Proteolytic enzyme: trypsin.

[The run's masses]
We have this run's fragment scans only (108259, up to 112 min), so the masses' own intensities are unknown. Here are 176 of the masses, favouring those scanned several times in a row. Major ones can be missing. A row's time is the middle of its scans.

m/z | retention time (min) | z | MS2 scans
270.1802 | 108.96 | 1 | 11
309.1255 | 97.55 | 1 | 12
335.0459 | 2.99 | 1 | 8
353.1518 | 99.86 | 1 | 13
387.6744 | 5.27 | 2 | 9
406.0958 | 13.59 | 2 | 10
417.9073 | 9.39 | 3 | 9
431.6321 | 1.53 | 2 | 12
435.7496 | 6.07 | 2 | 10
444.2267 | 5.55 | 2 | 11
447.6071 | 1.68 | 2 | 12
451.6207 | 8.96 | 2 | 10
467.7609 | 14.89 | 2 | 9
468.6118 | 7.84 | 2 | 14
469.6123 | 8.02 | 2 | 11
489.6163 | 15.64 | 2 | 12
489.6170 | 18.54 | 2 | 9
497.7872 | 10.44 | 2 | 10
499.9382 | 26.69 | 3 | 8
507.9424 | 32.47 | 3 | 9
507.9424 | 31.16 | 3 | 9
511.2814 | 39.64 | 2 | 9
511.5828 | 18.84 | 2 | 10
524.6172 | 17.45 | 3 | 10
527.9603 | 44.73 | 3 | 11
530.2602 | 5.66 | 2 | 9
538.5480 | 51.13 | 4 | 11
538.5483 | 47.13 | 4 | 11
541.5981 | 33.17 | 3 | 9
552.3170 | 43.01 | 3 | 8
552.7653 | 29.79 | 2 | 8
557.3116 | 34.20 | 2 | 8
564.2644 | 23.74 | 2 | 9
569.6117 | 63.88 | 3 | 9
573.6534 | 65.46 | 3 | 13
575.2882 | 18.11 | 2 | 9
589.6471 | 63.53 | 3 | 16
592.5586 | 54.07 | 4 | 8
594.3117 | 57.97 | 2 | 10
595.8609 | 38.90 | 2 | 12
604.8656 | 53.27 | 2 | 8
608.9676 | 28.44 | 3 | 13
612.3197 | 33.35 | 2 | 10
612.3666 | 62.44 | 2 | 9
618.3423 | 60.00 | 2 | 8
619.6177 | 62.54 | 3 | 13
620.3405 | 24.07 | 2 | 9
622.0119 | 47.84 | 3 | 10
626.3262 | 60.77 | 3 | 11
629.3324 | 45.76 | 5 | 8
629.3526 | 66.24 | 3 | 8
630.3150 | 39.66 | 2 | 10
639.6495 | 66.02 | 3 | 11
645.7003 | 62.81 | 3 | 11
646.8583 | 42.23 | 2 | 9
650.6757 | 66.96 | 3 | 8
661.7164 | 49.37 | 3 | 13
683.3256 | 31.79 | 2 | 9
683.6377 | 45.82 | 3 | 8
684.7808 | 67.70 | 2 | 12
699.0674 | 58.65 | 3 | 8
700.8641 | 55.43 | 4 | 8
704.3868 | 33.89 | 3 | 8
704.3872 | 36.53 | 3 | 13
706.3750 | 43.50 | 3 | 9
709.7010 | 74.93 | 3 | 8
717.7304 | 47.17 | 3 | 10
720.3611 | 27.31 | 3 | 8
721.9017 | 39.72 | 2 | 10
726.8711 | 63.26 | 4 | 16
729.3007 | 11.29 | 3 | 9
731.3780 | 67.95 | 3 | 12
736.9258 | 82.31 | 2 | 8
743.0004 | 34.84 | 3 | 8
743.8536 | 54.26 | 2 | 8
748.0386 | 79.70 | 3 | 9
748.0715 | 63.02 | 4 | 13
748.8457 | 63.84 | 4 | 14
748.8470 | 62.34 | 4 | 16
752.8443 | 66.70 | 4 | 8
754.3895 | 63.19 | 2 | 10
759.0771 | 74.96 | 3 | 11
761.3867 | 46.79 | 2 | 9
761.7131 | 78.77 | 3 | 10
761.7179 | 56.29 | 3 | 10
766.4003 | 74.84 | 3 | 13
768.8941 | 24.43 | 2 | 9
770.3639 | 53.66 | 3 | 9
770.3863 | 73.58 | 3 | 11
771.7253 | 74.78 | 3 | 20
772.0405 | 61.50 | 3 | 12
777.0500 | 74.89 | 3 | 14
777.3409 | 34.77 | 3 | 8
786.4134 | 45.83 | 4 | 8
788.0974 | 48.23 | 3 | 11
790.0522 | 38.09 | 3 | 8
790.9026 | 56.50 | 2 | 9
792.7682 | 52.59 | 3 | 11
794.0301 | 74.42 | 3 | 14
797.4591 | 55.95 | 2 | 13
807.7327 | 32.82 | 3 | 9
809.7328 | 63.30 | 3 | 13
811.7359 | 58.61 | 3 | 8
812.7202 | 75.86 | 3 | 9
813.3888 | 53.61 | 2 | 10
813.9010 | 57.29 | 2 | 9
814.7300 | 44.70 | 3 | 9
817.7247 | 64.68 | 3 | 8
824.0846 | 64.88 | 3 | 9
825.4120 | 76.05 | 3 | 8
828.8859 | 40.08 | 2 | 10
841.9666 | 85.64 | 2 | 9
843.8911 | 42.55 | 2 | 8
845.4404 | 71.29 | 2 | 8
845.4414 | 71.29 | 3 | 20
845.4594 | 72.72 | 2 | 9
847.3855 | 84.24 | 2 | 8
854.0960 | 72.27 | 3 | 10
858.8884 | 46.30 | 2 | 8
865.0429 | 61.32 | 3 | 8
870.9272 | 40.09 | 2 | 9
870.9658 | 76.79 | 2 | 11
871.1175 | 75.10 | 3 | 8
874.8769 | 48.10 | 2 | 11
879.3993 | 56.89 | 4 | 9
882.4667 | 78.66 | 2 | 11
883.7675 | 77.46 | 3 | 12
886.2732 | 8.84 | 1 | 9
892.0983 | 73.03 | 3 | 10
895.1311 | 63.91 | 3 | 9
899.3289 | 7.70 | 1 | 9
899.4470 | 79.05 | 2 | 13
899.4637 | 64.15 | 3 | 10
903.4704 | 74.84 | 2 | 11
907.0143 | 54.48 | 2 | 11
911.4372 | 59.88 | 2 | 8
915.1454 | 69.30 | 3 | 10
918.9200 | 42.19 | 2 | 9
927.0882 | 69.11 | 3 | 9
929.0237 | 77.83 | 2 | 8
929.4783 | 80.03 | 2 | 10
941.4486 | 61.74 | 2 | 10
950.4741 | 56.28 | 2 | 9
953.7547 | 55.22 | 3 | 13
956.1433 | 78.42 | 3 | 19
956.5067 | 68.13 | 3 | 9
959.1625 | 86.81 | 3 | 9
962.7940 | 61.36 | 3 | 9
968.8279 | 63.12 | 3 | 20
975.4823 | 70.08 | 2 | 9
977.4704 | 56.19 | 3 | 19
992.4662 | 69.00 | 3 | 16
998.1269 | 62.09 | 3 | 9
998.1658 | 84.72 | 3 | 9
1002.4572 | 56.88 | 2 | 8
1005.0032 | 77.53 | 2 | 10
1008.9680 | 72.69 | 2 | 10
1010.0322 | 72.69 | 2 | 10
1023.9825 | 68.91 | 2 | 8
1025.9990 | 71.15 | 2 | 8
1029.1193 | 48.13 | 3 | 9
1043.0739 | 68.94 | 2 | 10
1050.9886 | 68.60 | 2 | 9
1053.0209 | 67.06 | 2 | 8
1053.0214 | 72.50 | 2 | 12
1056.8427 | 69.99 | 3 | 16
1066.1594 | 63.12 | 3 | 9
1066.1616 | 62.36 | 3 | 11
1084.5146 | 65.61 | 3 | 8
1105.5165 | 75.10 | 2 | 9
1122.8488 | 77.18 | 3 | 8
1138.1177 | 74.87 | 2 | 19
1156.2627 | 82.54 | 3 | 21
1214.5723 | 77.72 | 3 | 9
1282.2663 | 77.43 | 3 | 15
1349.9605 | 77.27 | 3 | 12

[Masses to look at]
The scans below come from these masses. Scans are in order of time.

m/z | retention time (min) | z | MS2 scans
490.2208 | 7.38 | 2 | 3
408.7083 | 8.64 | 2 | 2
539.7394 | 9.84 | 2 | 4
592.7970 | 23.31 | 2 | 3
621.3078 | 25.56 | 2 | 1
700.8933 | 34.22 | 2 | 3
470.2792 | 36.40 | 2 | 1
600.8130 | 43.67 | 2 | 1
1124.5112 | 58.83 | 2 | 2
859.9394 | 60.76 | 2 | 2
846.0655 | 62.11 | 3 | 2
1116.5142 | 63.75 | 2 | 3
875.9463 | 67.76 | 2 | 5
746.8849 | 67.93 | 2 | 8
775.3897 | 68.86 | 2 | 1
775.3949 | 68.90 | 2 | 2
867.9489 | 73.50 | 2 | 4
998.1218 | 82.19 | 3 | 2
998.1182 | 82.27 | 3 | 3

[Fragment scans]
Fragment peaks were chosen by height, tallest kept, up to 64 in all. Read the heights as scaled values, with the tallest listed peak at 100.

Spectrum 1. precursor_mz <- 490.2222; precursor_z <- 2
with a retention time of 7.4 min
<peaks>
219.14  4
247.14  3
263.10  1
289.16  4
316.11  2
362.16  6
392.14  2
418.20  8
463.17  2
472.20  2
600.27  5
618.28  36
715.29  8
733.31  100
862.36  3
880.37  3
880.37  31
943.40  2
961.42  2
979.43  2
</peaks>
Candidate: VFDEAENR
How sure: 0.99
Labelled peaks: 219.14 a2, 247.14 b2, 263.10 internal FD, 289.16 y2, 362.16 b3, 392.14 internal FDE, 418.20 y3, 463.17 internal FDEA, 472.20 y4-NH3, 600.27 y5-H2O, 618.28 y5, 715.29 y6-H2O, 733.31 y6, 862.36 y7-H2O, 880.37 y7, 979.43 p

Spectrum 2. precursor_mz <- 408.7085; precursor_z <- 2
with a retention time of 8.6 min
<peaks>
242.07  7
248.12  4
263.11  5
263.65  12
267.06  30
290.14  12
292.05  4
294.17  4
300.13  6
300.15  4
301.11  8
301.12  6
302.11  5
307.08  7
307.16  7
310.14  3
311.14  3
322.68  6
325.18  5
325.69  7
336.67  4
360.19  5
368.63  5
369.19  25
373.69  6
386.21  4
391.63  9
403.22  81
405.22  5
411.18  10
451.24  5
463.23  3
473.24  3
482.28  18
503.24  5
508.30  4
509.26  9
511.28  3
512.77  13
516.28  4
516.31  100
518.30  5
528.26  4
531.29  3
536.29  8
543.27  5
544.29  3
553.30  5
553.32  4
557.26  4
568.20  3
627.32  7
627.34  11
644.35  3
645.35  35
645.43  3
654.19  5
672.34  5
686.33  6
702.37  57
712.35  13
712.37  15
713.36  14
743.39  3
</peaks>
Candidate: NGELLDR
How sure: 0.85
Alternative assignments: another sequence or form - 0.15
Labelled peaks: 290.14 y2, 300.15 internal GEL, 301.12 b3, 403.22 y3, 509.26 b5-H2O, 516.31 y4, 627.34 y5-H2O, 645.35 y5, 702.37 y6

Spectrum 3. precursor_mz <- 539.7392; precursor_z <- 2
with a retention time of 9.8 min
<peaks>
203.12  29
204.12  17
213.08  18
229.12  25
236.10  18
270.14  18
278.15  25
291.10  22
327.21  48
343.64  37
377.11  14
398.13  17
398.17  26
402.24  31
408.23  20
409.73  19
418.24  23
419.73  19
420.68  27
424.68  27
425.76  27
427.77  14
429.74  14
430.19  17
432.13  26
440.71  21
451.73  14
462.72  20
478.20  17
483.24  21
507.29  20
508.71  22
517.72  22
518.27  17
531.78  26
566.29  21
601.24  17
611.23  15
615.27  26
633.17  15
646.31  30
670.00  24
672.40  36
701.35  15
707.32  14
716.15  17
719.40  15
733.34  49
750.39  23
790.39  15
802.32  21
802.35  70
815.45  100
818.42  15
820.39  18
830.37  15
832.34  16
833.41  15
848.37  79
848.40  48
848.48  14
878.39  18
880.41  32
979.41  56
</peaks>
Candidate: VMDSNDIER
How sure: 0.50
Alternative assignments: VMDSNDLER - 0.25; another sequence or form - 0.25
I/L variants: identical fragment masses.
Labelled peaks, taking the likeliest candidate: 203.12 a2, 424.68 y7^2, 646.31 y5, 733.34 y6, 830.37 y7-H2O, 848.37 y7, 979.41 y8

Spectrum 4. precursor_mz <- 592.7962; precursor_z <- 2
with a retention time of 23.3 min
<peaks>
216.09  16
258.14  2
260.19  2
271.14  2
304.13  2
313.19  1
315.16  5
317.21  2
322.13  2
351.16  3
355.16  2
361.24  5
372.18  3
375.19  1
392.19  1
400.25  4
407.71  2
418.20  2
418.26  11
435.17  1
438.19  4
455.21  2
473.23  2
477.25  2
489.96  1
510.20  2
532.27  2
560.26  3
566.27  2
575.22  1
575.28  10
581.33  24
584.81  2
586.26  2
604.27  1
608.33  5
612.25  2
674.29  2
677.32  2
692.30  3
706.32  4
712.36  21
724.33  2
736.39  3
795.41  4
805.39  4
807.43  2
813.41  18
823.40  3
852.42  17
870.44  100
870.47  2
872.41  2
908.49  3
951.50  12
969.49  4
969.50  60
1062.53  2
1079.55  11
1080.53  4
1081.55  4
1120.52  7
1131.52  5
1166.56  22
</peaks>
Candidate: SQVGTMYGTLK
How sure: 0.99
Labelled peaks: 216.09 b2, 260.19 y2, 315.16 b3, 355.16 b4-NH3, 361.24 y3, 372.18 b4, 400.25 y4-H2O, 418.26 y4, 455.21 b5-H2O, 473.23 b5, 581.33 y5, 586.26 b6-H2O, 604.27 b6, 712.36 y6, 795.41 y7-H2O, 813.41 y7, 852.42 y8-H2O, 870.44 y8, 951.50 y9-H2O, 969.50 y9, 1079.55 y10-H2O, 1080.53 y10-NH3, 1081.55 y10-NH3 isotope

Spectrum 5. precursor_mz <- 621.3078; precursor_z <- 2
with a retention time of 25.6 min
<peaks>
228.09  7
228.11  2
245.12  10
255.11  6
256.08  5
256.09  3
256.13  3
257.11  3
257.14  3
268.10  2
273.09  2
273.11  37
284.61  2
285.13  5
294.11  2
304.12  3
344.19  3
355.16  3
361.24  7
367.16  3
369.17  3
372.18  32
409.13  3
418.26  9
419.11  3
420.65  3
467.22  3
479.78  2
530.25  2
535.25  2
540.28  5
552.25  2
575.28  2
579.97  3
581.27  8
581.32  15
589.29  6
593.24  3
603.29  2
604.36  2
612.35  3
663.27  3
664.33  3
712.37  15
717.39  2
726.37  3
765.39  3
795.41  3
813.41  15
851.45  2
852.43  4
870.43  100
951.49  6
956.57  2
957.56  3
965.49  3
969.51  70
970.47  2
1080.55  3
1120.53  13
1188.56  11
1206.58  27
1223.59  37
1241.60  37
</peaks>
Compared with scan 4, this peptide measures about 57.02 Da heavier. Shared peaks include that scan's y3, y4, y5, y6, y7, y8 and y9. Shifted by that mass: that scan's b2 to 273.11, b3 to 372.18, b5 to 530.25.
Candidate: [+57.0215]-SQVGTMYGTLK
How sure: 0.65
Alternative assignments: another sequence or form - 0.35
Labelled peaks: 245.12 a2, 255.11 b2-H2O, 256.09 b2-NH3, 273.11 b2, 344.19 a3, 355.16 b3-NH3, 361.24 y3, 372.18 b3, 418.26 y4, 530.25 b5, 540.28 y10-H2O^2, 581.32 y5, 712.37 y6, 795.41 y7-H2O, 813.41 y7, 852.43 y8-H2O, 870.43 y8, 951.49 y9-H2O, 969.51 y9, 1080.55 y10-NH3, 1241.60 p

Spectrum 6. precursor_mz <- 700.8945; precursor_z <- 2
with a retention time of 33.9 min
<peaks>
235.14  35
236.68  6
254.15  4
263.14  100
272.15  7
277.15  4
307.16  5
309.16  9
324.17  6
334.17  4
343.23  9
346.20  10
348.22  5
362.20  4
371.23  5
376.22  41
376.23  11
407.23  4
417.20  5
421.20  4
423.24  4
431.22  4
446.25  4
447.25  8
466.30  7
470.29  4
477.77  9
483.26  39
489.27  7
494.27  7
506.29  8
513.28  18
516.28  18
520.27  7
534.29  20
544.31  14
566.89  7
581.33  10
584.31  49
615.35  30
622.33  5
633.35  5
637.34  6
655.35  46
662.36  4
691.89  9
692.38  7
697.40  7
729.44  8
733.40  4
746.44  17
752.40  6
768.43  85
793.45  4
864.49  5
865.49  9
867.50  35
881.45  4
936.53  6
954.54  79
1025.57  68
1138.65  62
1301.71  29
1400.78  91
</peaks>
Candidate: VYLASVLATHAQK
How sure: 0.99
Labelled peaks: 235.14 a2, 263.14 b2, 346.20 y3, 348.22 a3, 371.23 internal LASV, 376.22 b3, 447.25 b4, 477.77 y9^2, 483.26 y4, 506.29 a5, 513.28 y10^2, 516.28 b5-H2O, 534.29 b5, 584.31 y5, 615.35 b6-H2O, 633.35 b6, 637.34 y6-H2O, 655.35 y6, 691.89 p-H2O^2, 692.38 p-NH3^2, 746.44 b7, 768.43 y7, 867.50 y8, 954.54 y9, 1025.57 y10, 1138.65 y11, 1301.71 y12, 1400.78 p

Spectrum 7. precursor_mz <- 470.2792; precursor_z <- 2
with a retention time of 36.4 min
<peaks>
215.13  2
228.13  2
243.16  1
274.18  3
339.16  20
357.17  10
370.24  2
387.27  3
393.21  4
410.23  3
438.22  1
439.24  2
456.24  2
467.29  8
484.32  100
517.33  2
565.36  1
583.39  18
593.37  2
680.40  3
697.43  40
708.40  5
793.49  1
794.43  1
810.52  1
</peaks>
Candidate: ELNVPIVR
How sure: 0.99
Labelled peaks: 274.18 y2, 339.16 b3-H2O, 357.17 b3, 370.24 y3-NH3, 387.27 y3, 456.24 b4, 467.29 y4-NH3, 484.32 y4, 583.39 y5, 680.40 y6-NH3, 697.43 y6

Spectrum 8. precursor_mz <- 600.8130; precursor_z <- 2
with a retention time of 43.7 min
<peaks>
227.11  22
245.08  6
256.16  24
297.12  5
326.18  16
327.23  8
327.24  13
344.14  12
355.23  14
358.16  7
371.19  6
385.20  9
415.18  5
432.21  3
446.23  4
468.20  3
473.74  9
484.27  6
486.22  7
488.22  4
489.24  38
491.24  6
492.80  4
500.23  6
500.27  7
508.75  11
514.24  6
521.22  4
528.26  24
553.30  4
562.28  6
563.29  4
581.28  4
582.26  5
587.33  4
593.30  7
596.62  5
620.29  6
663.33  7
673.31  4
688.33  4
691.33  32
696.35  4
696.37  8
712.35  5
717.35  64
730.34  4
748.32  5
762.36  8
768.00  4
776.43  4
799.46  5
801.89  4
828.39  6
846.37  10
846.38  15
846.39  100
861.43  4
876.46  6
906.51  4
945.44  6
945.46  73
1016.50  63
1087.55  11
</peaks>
Candidate: IAAVEDLYVAH
How sure: 0.99
Labelled peaks: 227.11 y2, 245.08 internal ED, 326.18 y3, 327.24 a4, 344.14 internal VED, 355.23 b4, 358.16 internal EDL, 484.27 b5, 489.24 y4, 491.24 internal DLYV, 508.75 y9^2, 521.22 internal EDLY, 581.28 b6-H2O, 717.35 y6, 828.39 y7-H2O, 846.39 y7, 945.46 y8, 1016.50 y9, 1087.55 y10

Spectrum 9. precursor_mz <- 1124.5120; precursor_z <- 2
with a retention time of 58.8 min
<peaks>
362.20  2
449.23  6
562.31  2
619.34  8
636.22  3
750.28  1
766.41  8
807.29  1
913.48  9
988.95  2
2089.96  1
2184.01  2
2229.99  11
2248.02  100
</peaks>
Candidate: SANTDM[+15.9949]NGENTAIFFGLSGTGK
How sure: 0.90
Labelled peaks: 362.20 y4, 449.23 y5, 562.31 y6, 619.34 y7, 636.22 b6, 750.28 b7, 766.41 y8, 807.29 b8, 913.48 y9, 2089.96 y20, 2248.02 p

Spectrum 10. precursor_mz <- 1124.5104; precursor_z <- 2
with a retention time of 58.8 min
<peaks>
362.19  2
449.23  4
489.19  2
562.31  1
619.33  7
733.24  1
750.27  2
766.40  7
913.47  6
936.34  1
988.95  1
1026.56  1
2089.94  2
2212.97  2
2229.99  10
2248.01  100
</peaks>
The same precursor as scan 9 and at about the same time. Shared peaks include scan 9's b7, y5, y6, y7, y8, y9 and y20.
Candidate: SANTDM[+15.9949]NGENTAIFFGLSGTGK
How sure: 0.90
Labelled peaks: 449.23 y5, 489.19 b5, 562.31 y6, 619.33 y7, 733.24 b7-NH3, 750.27 b7, 766.40 y8, 913.47 y9, 936.34 b9, 1026.56 y10, 2089.94 y20, 2248.01 p

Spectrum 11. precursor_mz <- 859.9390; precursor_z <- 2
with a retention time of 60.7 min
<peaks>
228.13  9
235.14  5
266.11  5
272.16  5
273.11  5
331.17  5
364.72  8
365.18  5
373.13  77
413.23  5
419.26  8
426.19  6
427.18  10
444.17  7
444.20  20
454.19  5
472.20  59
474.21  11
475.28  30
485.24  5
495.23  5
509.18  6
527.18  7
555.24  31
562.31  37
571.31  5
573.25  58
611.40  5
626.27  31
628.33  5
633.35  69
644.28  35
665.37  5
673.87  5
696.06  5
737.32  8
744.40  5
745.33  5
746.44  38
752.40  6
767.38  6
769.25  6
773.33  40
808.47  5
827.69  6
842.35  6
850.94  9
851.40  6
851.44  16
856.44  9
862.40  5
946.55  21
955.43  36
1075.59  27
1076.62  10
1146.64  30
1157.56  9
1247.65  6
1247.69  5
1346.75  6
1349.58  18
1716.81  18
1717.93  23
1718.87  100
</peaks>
Candidate: DGAEVTAESLLASGAISK
How sure: 0.99
Labelled peaks: 272.16 internal VTA, 373.13 b4, 444.20 a5, 454.19 b5-H2O, 472.20 b5, 475.28 y5, 555.24 b6-H2O, 562.31 y6, 573.25 b6, 626.27 b7-H2O, 633.35 y7, 644.28 b7, 665.37 y14-NH3^2, 673.87 y14^2, 745.33 a8, 746.44 y8, 773.33 b8, 842.35 b9-H2O, 850.94 p-H2O^2, 851.44 p-H2O^2 isotope, 946.55 y10, 955.43 b10-H2O, 1075.59 y11, 1146.64 y12, 1157.56 b12, 1247.69 y13, 1346.75 y14, 1718.87 p

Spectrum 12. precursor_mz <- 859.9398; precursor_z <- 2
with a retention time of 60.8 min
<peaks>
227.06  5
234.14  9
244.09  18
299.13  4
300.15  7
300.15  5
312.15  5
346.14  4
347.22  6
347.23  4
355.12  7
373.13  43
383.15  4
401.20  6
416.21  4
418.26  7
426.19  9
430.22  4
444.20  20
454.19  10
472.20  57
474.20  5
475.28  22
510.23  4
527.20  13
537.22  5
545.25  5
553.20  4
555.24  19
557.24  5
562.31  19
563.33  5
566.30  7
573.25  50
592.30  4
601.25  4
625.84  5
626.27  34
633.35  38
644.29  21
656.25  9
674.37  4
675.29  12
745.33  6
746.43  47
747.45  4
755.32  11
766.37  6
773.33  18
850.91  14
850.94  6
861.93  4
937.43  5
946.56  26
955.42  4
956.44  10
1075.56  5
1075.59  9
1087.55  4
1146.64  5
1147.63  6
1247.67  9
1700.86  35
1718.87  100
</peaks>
The same precursor as scan 11 and at about the same time. Shared peaks include that scan's y5, y6, y7, y8, y10, y11, y12 and y13.
Candidate: DGAEVTAESLLASGAISK
How sure: 0.99
Labelled peaks: 234.14 y2, 244.09 b3, 300.15 internal AEV, 347.23 y3, 355.12 b4-H2O, 373.13 b4, 401.20 internal AEVT, 418.26 y4, 454.19 b5-H2O, 472.20 b5, 475.28 y5, 545.25 a6, 555.24 b6-H2O, 562.31 y6, 573.25 b6, 626.27 b7-H2O, 633.35 y7, 644.29 b7, 745.33 a8, 746.43 y8, 755.32 b8-H2O, 773.33 b8, 850.94 p-H2O^2, 946.56 y10, 955.42 b10-H2O, 1075.59 y11, 1146.64 y12, 1247.67 y13, 1718.87 p

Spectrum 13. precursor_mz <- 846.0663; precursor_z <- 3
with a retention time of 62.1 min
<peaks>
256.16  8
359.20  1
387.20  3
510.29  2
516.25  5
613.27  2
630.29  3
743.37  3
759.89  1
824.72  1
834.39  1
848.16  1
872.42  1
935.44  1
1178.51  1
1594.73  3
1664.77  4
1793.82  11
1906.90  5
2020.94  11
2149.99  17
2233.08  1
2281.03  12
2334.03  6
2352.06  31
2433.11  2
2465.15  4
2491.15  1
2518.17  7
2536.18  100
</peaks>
Candidate: ALAMENLEASADEQKYFDYTVK
How sure: 0.90
Labelled peaks: 510.29 y4, 516.25 b5, 613.27 b6-NH3, 630.29 b6, 743.37 b7, 872.42 b8, 935.44 y7, 1664.77 y14, 1793.82 y15, 1906.90 y16, 2020.94 y17, 2149.99 y18, 2281.03 y19, 2334.03 y20-H2O, 2352.06 y20, 2465.15 y21, 2536.18 p

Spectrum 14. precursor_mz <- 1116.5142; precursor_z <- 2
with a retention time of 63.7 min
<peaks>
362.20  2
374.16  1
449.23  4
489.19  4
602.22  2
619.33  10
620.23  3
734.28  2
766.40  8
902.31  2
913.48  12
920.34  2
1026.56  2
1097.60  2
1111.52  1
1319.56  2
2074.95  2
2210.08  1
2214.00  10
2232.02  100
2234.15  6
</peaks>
Relative to scan 10, the neutral mass is about 15.99 Da lighter. Shared peaks include that scan's b5, y5, y7, y8, y9 and y10. Shifted by that mass: scan 10's b7 to 734.28, b9 to 920.34.
Candidate: SANTDMNGENTAIFFGLSGTGK
How sure: 0.99
Labelled peaks: 362.20 y4, 374.16 b4, 449.23 y5, 489.19 b5, 602.22 b6-H2O, 619.33 y7, 620.23 b6, 734.28 b7, 766.40 y8, 902.31 b9-H2O, 913.48 y9, 920.34 b9, 1026.56 y10, 1097.60 y11, 1319.56 b13, 2232.02 p

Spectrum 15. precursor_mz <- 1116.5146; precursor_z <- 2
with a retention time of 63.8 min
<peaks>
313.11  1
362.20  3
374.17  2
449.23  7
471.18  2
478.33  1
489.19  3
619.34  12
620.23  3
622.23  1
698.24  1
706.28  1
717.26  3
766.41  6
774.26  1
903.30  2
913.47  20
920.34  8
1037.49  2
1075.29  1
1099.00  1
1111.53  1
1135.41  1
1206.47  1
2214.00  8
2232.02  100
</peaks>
The same precursor as scan 14 and at about the same time. The peaks in common include that scan's b5, b6, b9, y4, y5, y7, y8 and y9.
Candidate: SANTDMNGENTAIFFGLSGTGK
How sure: 0.99
Labelled peaks: 362.20 y4, 374.17 b4, 449.23 y5, 471.18 b5-H2O, 489.19 b5, 619.34 y7, 620.23 b6, 717.26 b7-NH3, 766.41 y8, 774.26 b8-NH3, 903.30 b9-NH3, 913.47 y9, 920.34 b9, 1037.49 y20^2, 1135.41 b11, 1206.47 b12, 2232.02 p

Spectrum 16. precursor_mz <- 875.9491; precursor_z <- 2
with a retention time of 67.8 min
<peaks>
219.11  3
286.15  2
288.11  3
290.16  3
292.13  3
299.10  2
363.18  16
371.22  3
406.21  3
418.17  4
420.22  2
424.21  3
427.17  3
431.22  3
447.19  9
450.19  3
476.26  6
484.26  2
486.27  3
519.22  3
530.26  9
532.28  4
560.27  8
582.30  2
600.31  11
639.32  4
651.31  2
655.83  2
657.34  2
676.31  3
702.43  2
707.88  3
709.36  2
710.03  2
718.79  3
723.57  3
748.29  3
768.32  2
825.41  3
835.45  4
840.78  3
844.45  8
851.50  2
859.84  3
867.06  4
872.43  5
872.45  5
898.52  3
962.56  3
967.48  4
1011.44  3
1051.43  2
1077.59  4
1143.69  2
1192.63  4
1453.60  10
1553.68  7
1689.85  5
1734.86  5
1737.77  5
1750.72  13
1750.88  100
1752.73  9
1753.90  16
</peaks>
Candidate: M[+15.9949]EAVLNDPYILITDK
How sure: 0.90
Labelled peaks: 363.18 y3, 447.19 b4, 476.26 y4, 532.28 a5, 560.27 b5, 702.43 y6, 962.56 y8, 1077.59 y9, 1750.88 p

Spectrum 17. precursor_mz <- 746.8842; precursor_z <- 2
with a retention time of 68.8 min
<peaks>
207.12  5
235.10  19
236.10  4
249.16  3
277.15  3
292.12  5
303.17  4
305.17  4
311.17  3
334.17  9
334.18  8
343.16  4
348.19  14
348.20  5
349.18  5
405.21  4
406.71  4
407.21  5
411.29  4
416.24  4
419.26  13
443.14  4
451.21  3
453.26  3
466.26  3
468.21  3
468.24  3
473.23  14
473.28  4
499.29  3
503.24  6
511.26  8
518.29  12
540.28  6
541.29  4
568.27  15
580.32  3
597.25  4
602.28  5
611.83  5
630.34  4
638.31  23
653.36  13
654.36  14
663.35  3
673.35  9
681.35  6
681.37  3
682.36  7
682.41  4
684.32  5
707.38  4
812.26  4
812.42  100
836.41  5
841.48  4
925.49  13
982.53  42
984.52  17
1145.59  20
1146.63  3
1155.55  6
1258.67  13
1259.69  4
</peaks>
Candidate: AYLYGLPIEYYK
How sure: 0.99
Labelled peaks: 235.10 b2, 348.19 b3, 406.71 y6^2, 473.23 y3, 503.24 internal PIEY, 511.26 b4, 540.28 a5, 568.27 b5, 602.28 y4, 653.36 a6, 663.35 b6-H2O, 681.35 b6, 812.42 y6, 925.49 y7, 982.53 y8, 1145.59 y9, 1258.67 y10

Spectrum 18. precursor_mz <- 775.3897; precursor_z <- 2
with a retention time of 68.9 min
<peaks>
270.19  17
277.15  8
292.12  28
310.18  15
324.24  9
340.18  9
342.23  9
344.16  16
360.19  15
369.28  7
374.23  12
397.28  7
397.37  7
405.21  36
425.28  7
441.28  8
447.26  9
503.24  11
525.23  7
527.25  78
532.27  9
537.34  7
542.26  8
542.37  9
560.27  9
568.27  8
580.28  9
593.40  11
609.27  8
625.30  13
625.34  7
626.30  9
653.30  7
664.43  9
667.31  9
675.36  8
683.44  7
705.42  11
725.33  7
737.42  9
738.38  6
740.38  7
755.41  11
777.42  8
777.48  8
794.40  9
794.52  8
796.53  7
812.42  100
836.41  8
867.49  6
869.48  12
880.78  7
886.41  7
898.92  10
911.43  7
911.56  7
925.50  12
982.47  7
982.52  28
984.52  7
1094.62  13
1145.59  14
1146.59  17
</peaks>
Candidate: [+57.0215]-AYLYGLPIEYYK
How sure: 0.40
Alternative assignments: another sequence or form - 0.60
Labelled peaks: 310.18 y2, 405.21 b3, 447.26 internal LYGL, 503.24 internal PIEY, 568.27 b4, 625.30 b5, 738.38 b6, 794.40 y6-H2O, 812.42 y6, 925.50 y7, 982.52 y8, 1145.59 y9, 1146.59 y9 isotope

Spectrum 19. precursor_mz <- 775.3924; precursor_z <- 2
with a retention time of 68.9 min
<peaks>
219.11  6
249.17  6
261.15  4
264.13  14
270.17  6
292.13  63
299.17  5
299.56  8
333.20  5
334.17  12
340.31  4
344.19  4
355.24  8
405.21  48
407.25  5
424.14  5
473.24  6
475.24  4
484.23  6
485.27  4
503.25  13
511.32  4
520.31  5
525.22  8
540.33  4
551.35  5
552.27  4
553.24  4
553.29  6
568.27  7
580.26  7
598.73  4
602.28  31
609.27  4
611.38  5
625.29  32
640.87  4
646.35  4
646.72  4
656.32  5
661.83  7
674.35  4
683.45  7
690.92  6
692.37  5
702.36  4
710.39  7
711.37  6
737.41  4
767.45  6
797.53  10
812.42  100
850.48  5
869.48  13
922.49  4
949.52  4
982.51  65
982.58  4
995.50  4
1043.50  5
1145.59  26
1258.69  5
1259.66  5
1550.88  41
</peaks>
Relative to scan 17, this peptide measures about 57.02 Da heavier. The peaks in common include that scan's y3, y4, y6, y8, y9 and y10. Shifted by that mass: that scan's b2 to 292.13, b3 to 405.21, b4 to 568.27, b5 to 625.29.
Candidate: [+57.0215]-AYLYGLPIEYYK
How sure: 0.90
Labelled peaks: 264.13 a2, 292.13 b2, 405.21 b3, 473.24 y3, 503.25 internal PIEY, 568.27 b4, 602.28 y4, 625.29 b5, 702.36 y11-H2O^2, 711.37 y11^2, 812.42 y6, 982.51 y8, 1145.59 y9, 1258.69 y10

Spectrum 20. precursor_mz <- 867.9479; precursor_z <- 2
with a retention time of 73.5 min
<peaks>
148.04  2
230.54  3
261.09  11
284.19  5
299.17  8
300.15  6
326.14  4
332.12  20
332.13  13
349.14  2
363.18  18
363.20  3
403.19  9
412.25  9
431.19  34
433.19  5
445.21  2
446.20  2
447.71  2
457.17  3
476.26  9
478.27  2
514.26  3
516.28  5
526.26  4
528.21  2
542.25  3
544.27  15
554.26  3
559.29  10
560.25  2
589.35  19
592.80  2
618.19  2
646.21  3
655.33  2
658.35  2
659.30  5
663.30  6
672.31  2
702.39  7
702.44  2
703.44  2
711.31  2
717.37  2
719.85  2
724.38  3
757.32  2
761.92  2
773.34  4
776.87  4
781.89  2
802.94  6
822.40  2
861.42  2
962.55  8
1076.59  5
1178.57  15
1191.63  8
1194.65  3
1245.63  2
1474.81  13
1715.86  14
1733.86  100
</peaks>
Relative to scan 16, this peptide measures about 16.00 Da lighter. Shared peaks include that scan's y3, y4, y6 and y8. Moved by the same mass: scan 16's b4 to 431.19, b5 to 544.27.
Candidate: MEAVLNDPYILITDK
How sure: 0.85
Alternative assignments: MEAVLDNPYILITDK - 0.15
Two adjacent residues could be the other way round.
Labelled peaks, taking the likeliest candidate: 261.09 b2, 332.13 b3, 363.18 y3, 431.19 b4, 476.26 y4, 516.28 a5, 526.26 b5-H2O, 544.27 b5, 589.35 y5, 702.39 y12^2, 702.44 y6, 773.34 b7, 962.55 y8, 1191.63 y10, 1474.81 y13

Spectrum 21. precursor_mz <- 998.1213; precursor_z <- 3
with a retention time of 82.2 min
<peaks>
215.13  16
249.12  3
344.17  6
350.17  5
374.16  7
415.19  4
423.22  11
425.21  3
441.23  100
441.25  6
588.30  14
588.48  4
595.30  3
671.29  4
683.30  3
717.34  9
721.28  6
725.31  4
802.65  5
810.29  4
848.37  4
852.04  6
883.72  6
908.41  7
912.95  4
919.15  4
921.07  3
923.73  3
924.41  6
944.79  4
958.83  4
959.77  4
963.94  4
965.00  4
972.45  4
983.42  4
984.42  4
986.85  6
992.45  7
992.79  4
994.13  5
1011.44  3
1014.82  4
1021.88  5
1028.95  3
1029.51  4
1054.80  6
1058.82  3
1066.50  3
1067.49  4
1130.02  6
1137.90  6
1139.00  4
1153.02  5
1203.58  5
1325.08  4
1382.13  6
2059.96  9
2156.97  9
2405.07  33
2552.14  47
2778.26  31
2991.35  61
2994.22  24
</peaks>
Candidate: FTTTGDTIC[+57.0215]DEQHPVILESMEFPEPV
How sure: 0.90
Labelled peaks: 344.17 y3, 350.17 b3, 423.22 y4-H2O, 441.23 y4, 588.30 y5, 717.34 y6, 848.37 y7, 908.41 b16^2, 992.45 p-NH3^3, 1130.02 b20-NH3^2, 1325.08 b23^2, 2405.07 b21, 2552.14 b22, 2778.26 b24

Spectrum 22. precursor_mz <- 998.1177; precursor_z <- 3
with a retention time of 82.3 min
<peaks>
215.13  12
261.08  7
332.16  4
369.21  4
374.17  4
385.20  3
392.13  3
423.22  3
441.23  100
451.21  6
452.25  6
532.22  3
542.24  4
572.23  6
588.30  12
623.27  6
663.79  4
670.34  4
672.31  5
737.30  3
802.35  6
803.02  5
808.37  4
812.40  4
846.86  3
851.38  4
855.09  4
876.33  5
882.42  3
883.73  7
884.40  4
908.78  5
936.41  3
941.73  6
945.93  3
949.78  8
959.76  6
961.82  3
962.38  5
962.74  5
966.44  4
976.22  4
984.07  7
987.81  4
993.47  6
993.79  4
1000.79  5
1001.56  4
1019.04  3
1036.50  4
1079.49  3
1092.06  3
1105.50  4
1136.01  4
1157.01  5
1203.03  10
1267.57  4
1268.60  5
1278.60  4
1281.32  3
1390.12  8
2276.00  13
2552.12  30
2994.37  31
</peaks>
The same precursor as scan 21 and at about the same time. The peaks in common include that scan's b22, y4 and y5.
Candidate: FTTTGDTIC[+57.0215]DEQHPVILESMEFPEPV
How sure: 0.60
Alternative assignments: another sequence or form - 0.40
Labelled peaks: 215.13 y2, 332.16 b3-H2O, 374.17 internal EFP, 423.22 y4-H2O, 441.23 y4, 451.21 b4, 588.30 y5, 623.27 b6, 802.35 b14^2, 812.40 y14^2, 1203.03 b21^2, 1267.57 b22-H2O^2, 2276.00 b20, 2552.12 b22

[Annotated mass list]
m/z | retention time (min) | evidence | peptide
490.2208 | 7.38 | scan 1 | VFDEAENR
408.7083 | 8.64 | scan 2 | NGELLDR
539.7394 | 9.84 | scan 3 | VMDSNDIER (only a guess)
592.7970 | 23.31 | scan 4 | SQVGTMYGTLK
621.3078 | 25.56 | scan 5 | [+57.0215]-SQVGTMYGTLK (uncertain)
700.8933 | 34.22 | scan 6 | VYLASVLATHAQK
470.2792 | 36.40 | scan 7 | ELNVPIVR
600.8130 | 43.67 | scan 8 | IAAVEDLYVAH
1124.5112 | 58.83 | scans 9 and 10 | SANTDM[+15.9949]NGENTAIFFGLSGTGK
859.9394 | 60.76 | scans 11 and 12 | DGAEVTAESLLASGAISK
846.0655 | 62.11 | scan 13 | ALAMENLEASADEQKYFDYTVK
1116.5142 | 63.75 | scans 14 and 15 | SANTDMNGENTAIFFGLSGTGK
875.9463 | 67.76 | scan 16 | M[+15.9949]EAVLNDPYILITDK
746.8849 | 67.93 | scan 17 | AYLYGLPIEYYK
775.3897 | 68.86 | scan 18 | [+57.0215]-AYLYGLPIEYYK (only a guess)
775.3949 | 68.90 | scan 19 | [+57.0215]-AYLYGLPIEYYK
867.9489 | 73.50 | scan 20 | MEAVLNDPYILITDK
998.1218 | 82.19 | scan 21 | FTTTGDTIC[+57.0215]DEQHPVILESMEFPEPV
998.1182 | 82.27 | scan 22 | FTTTGDTIC[+57.0215]DEQHPVILESMEFPEPV (uncertain)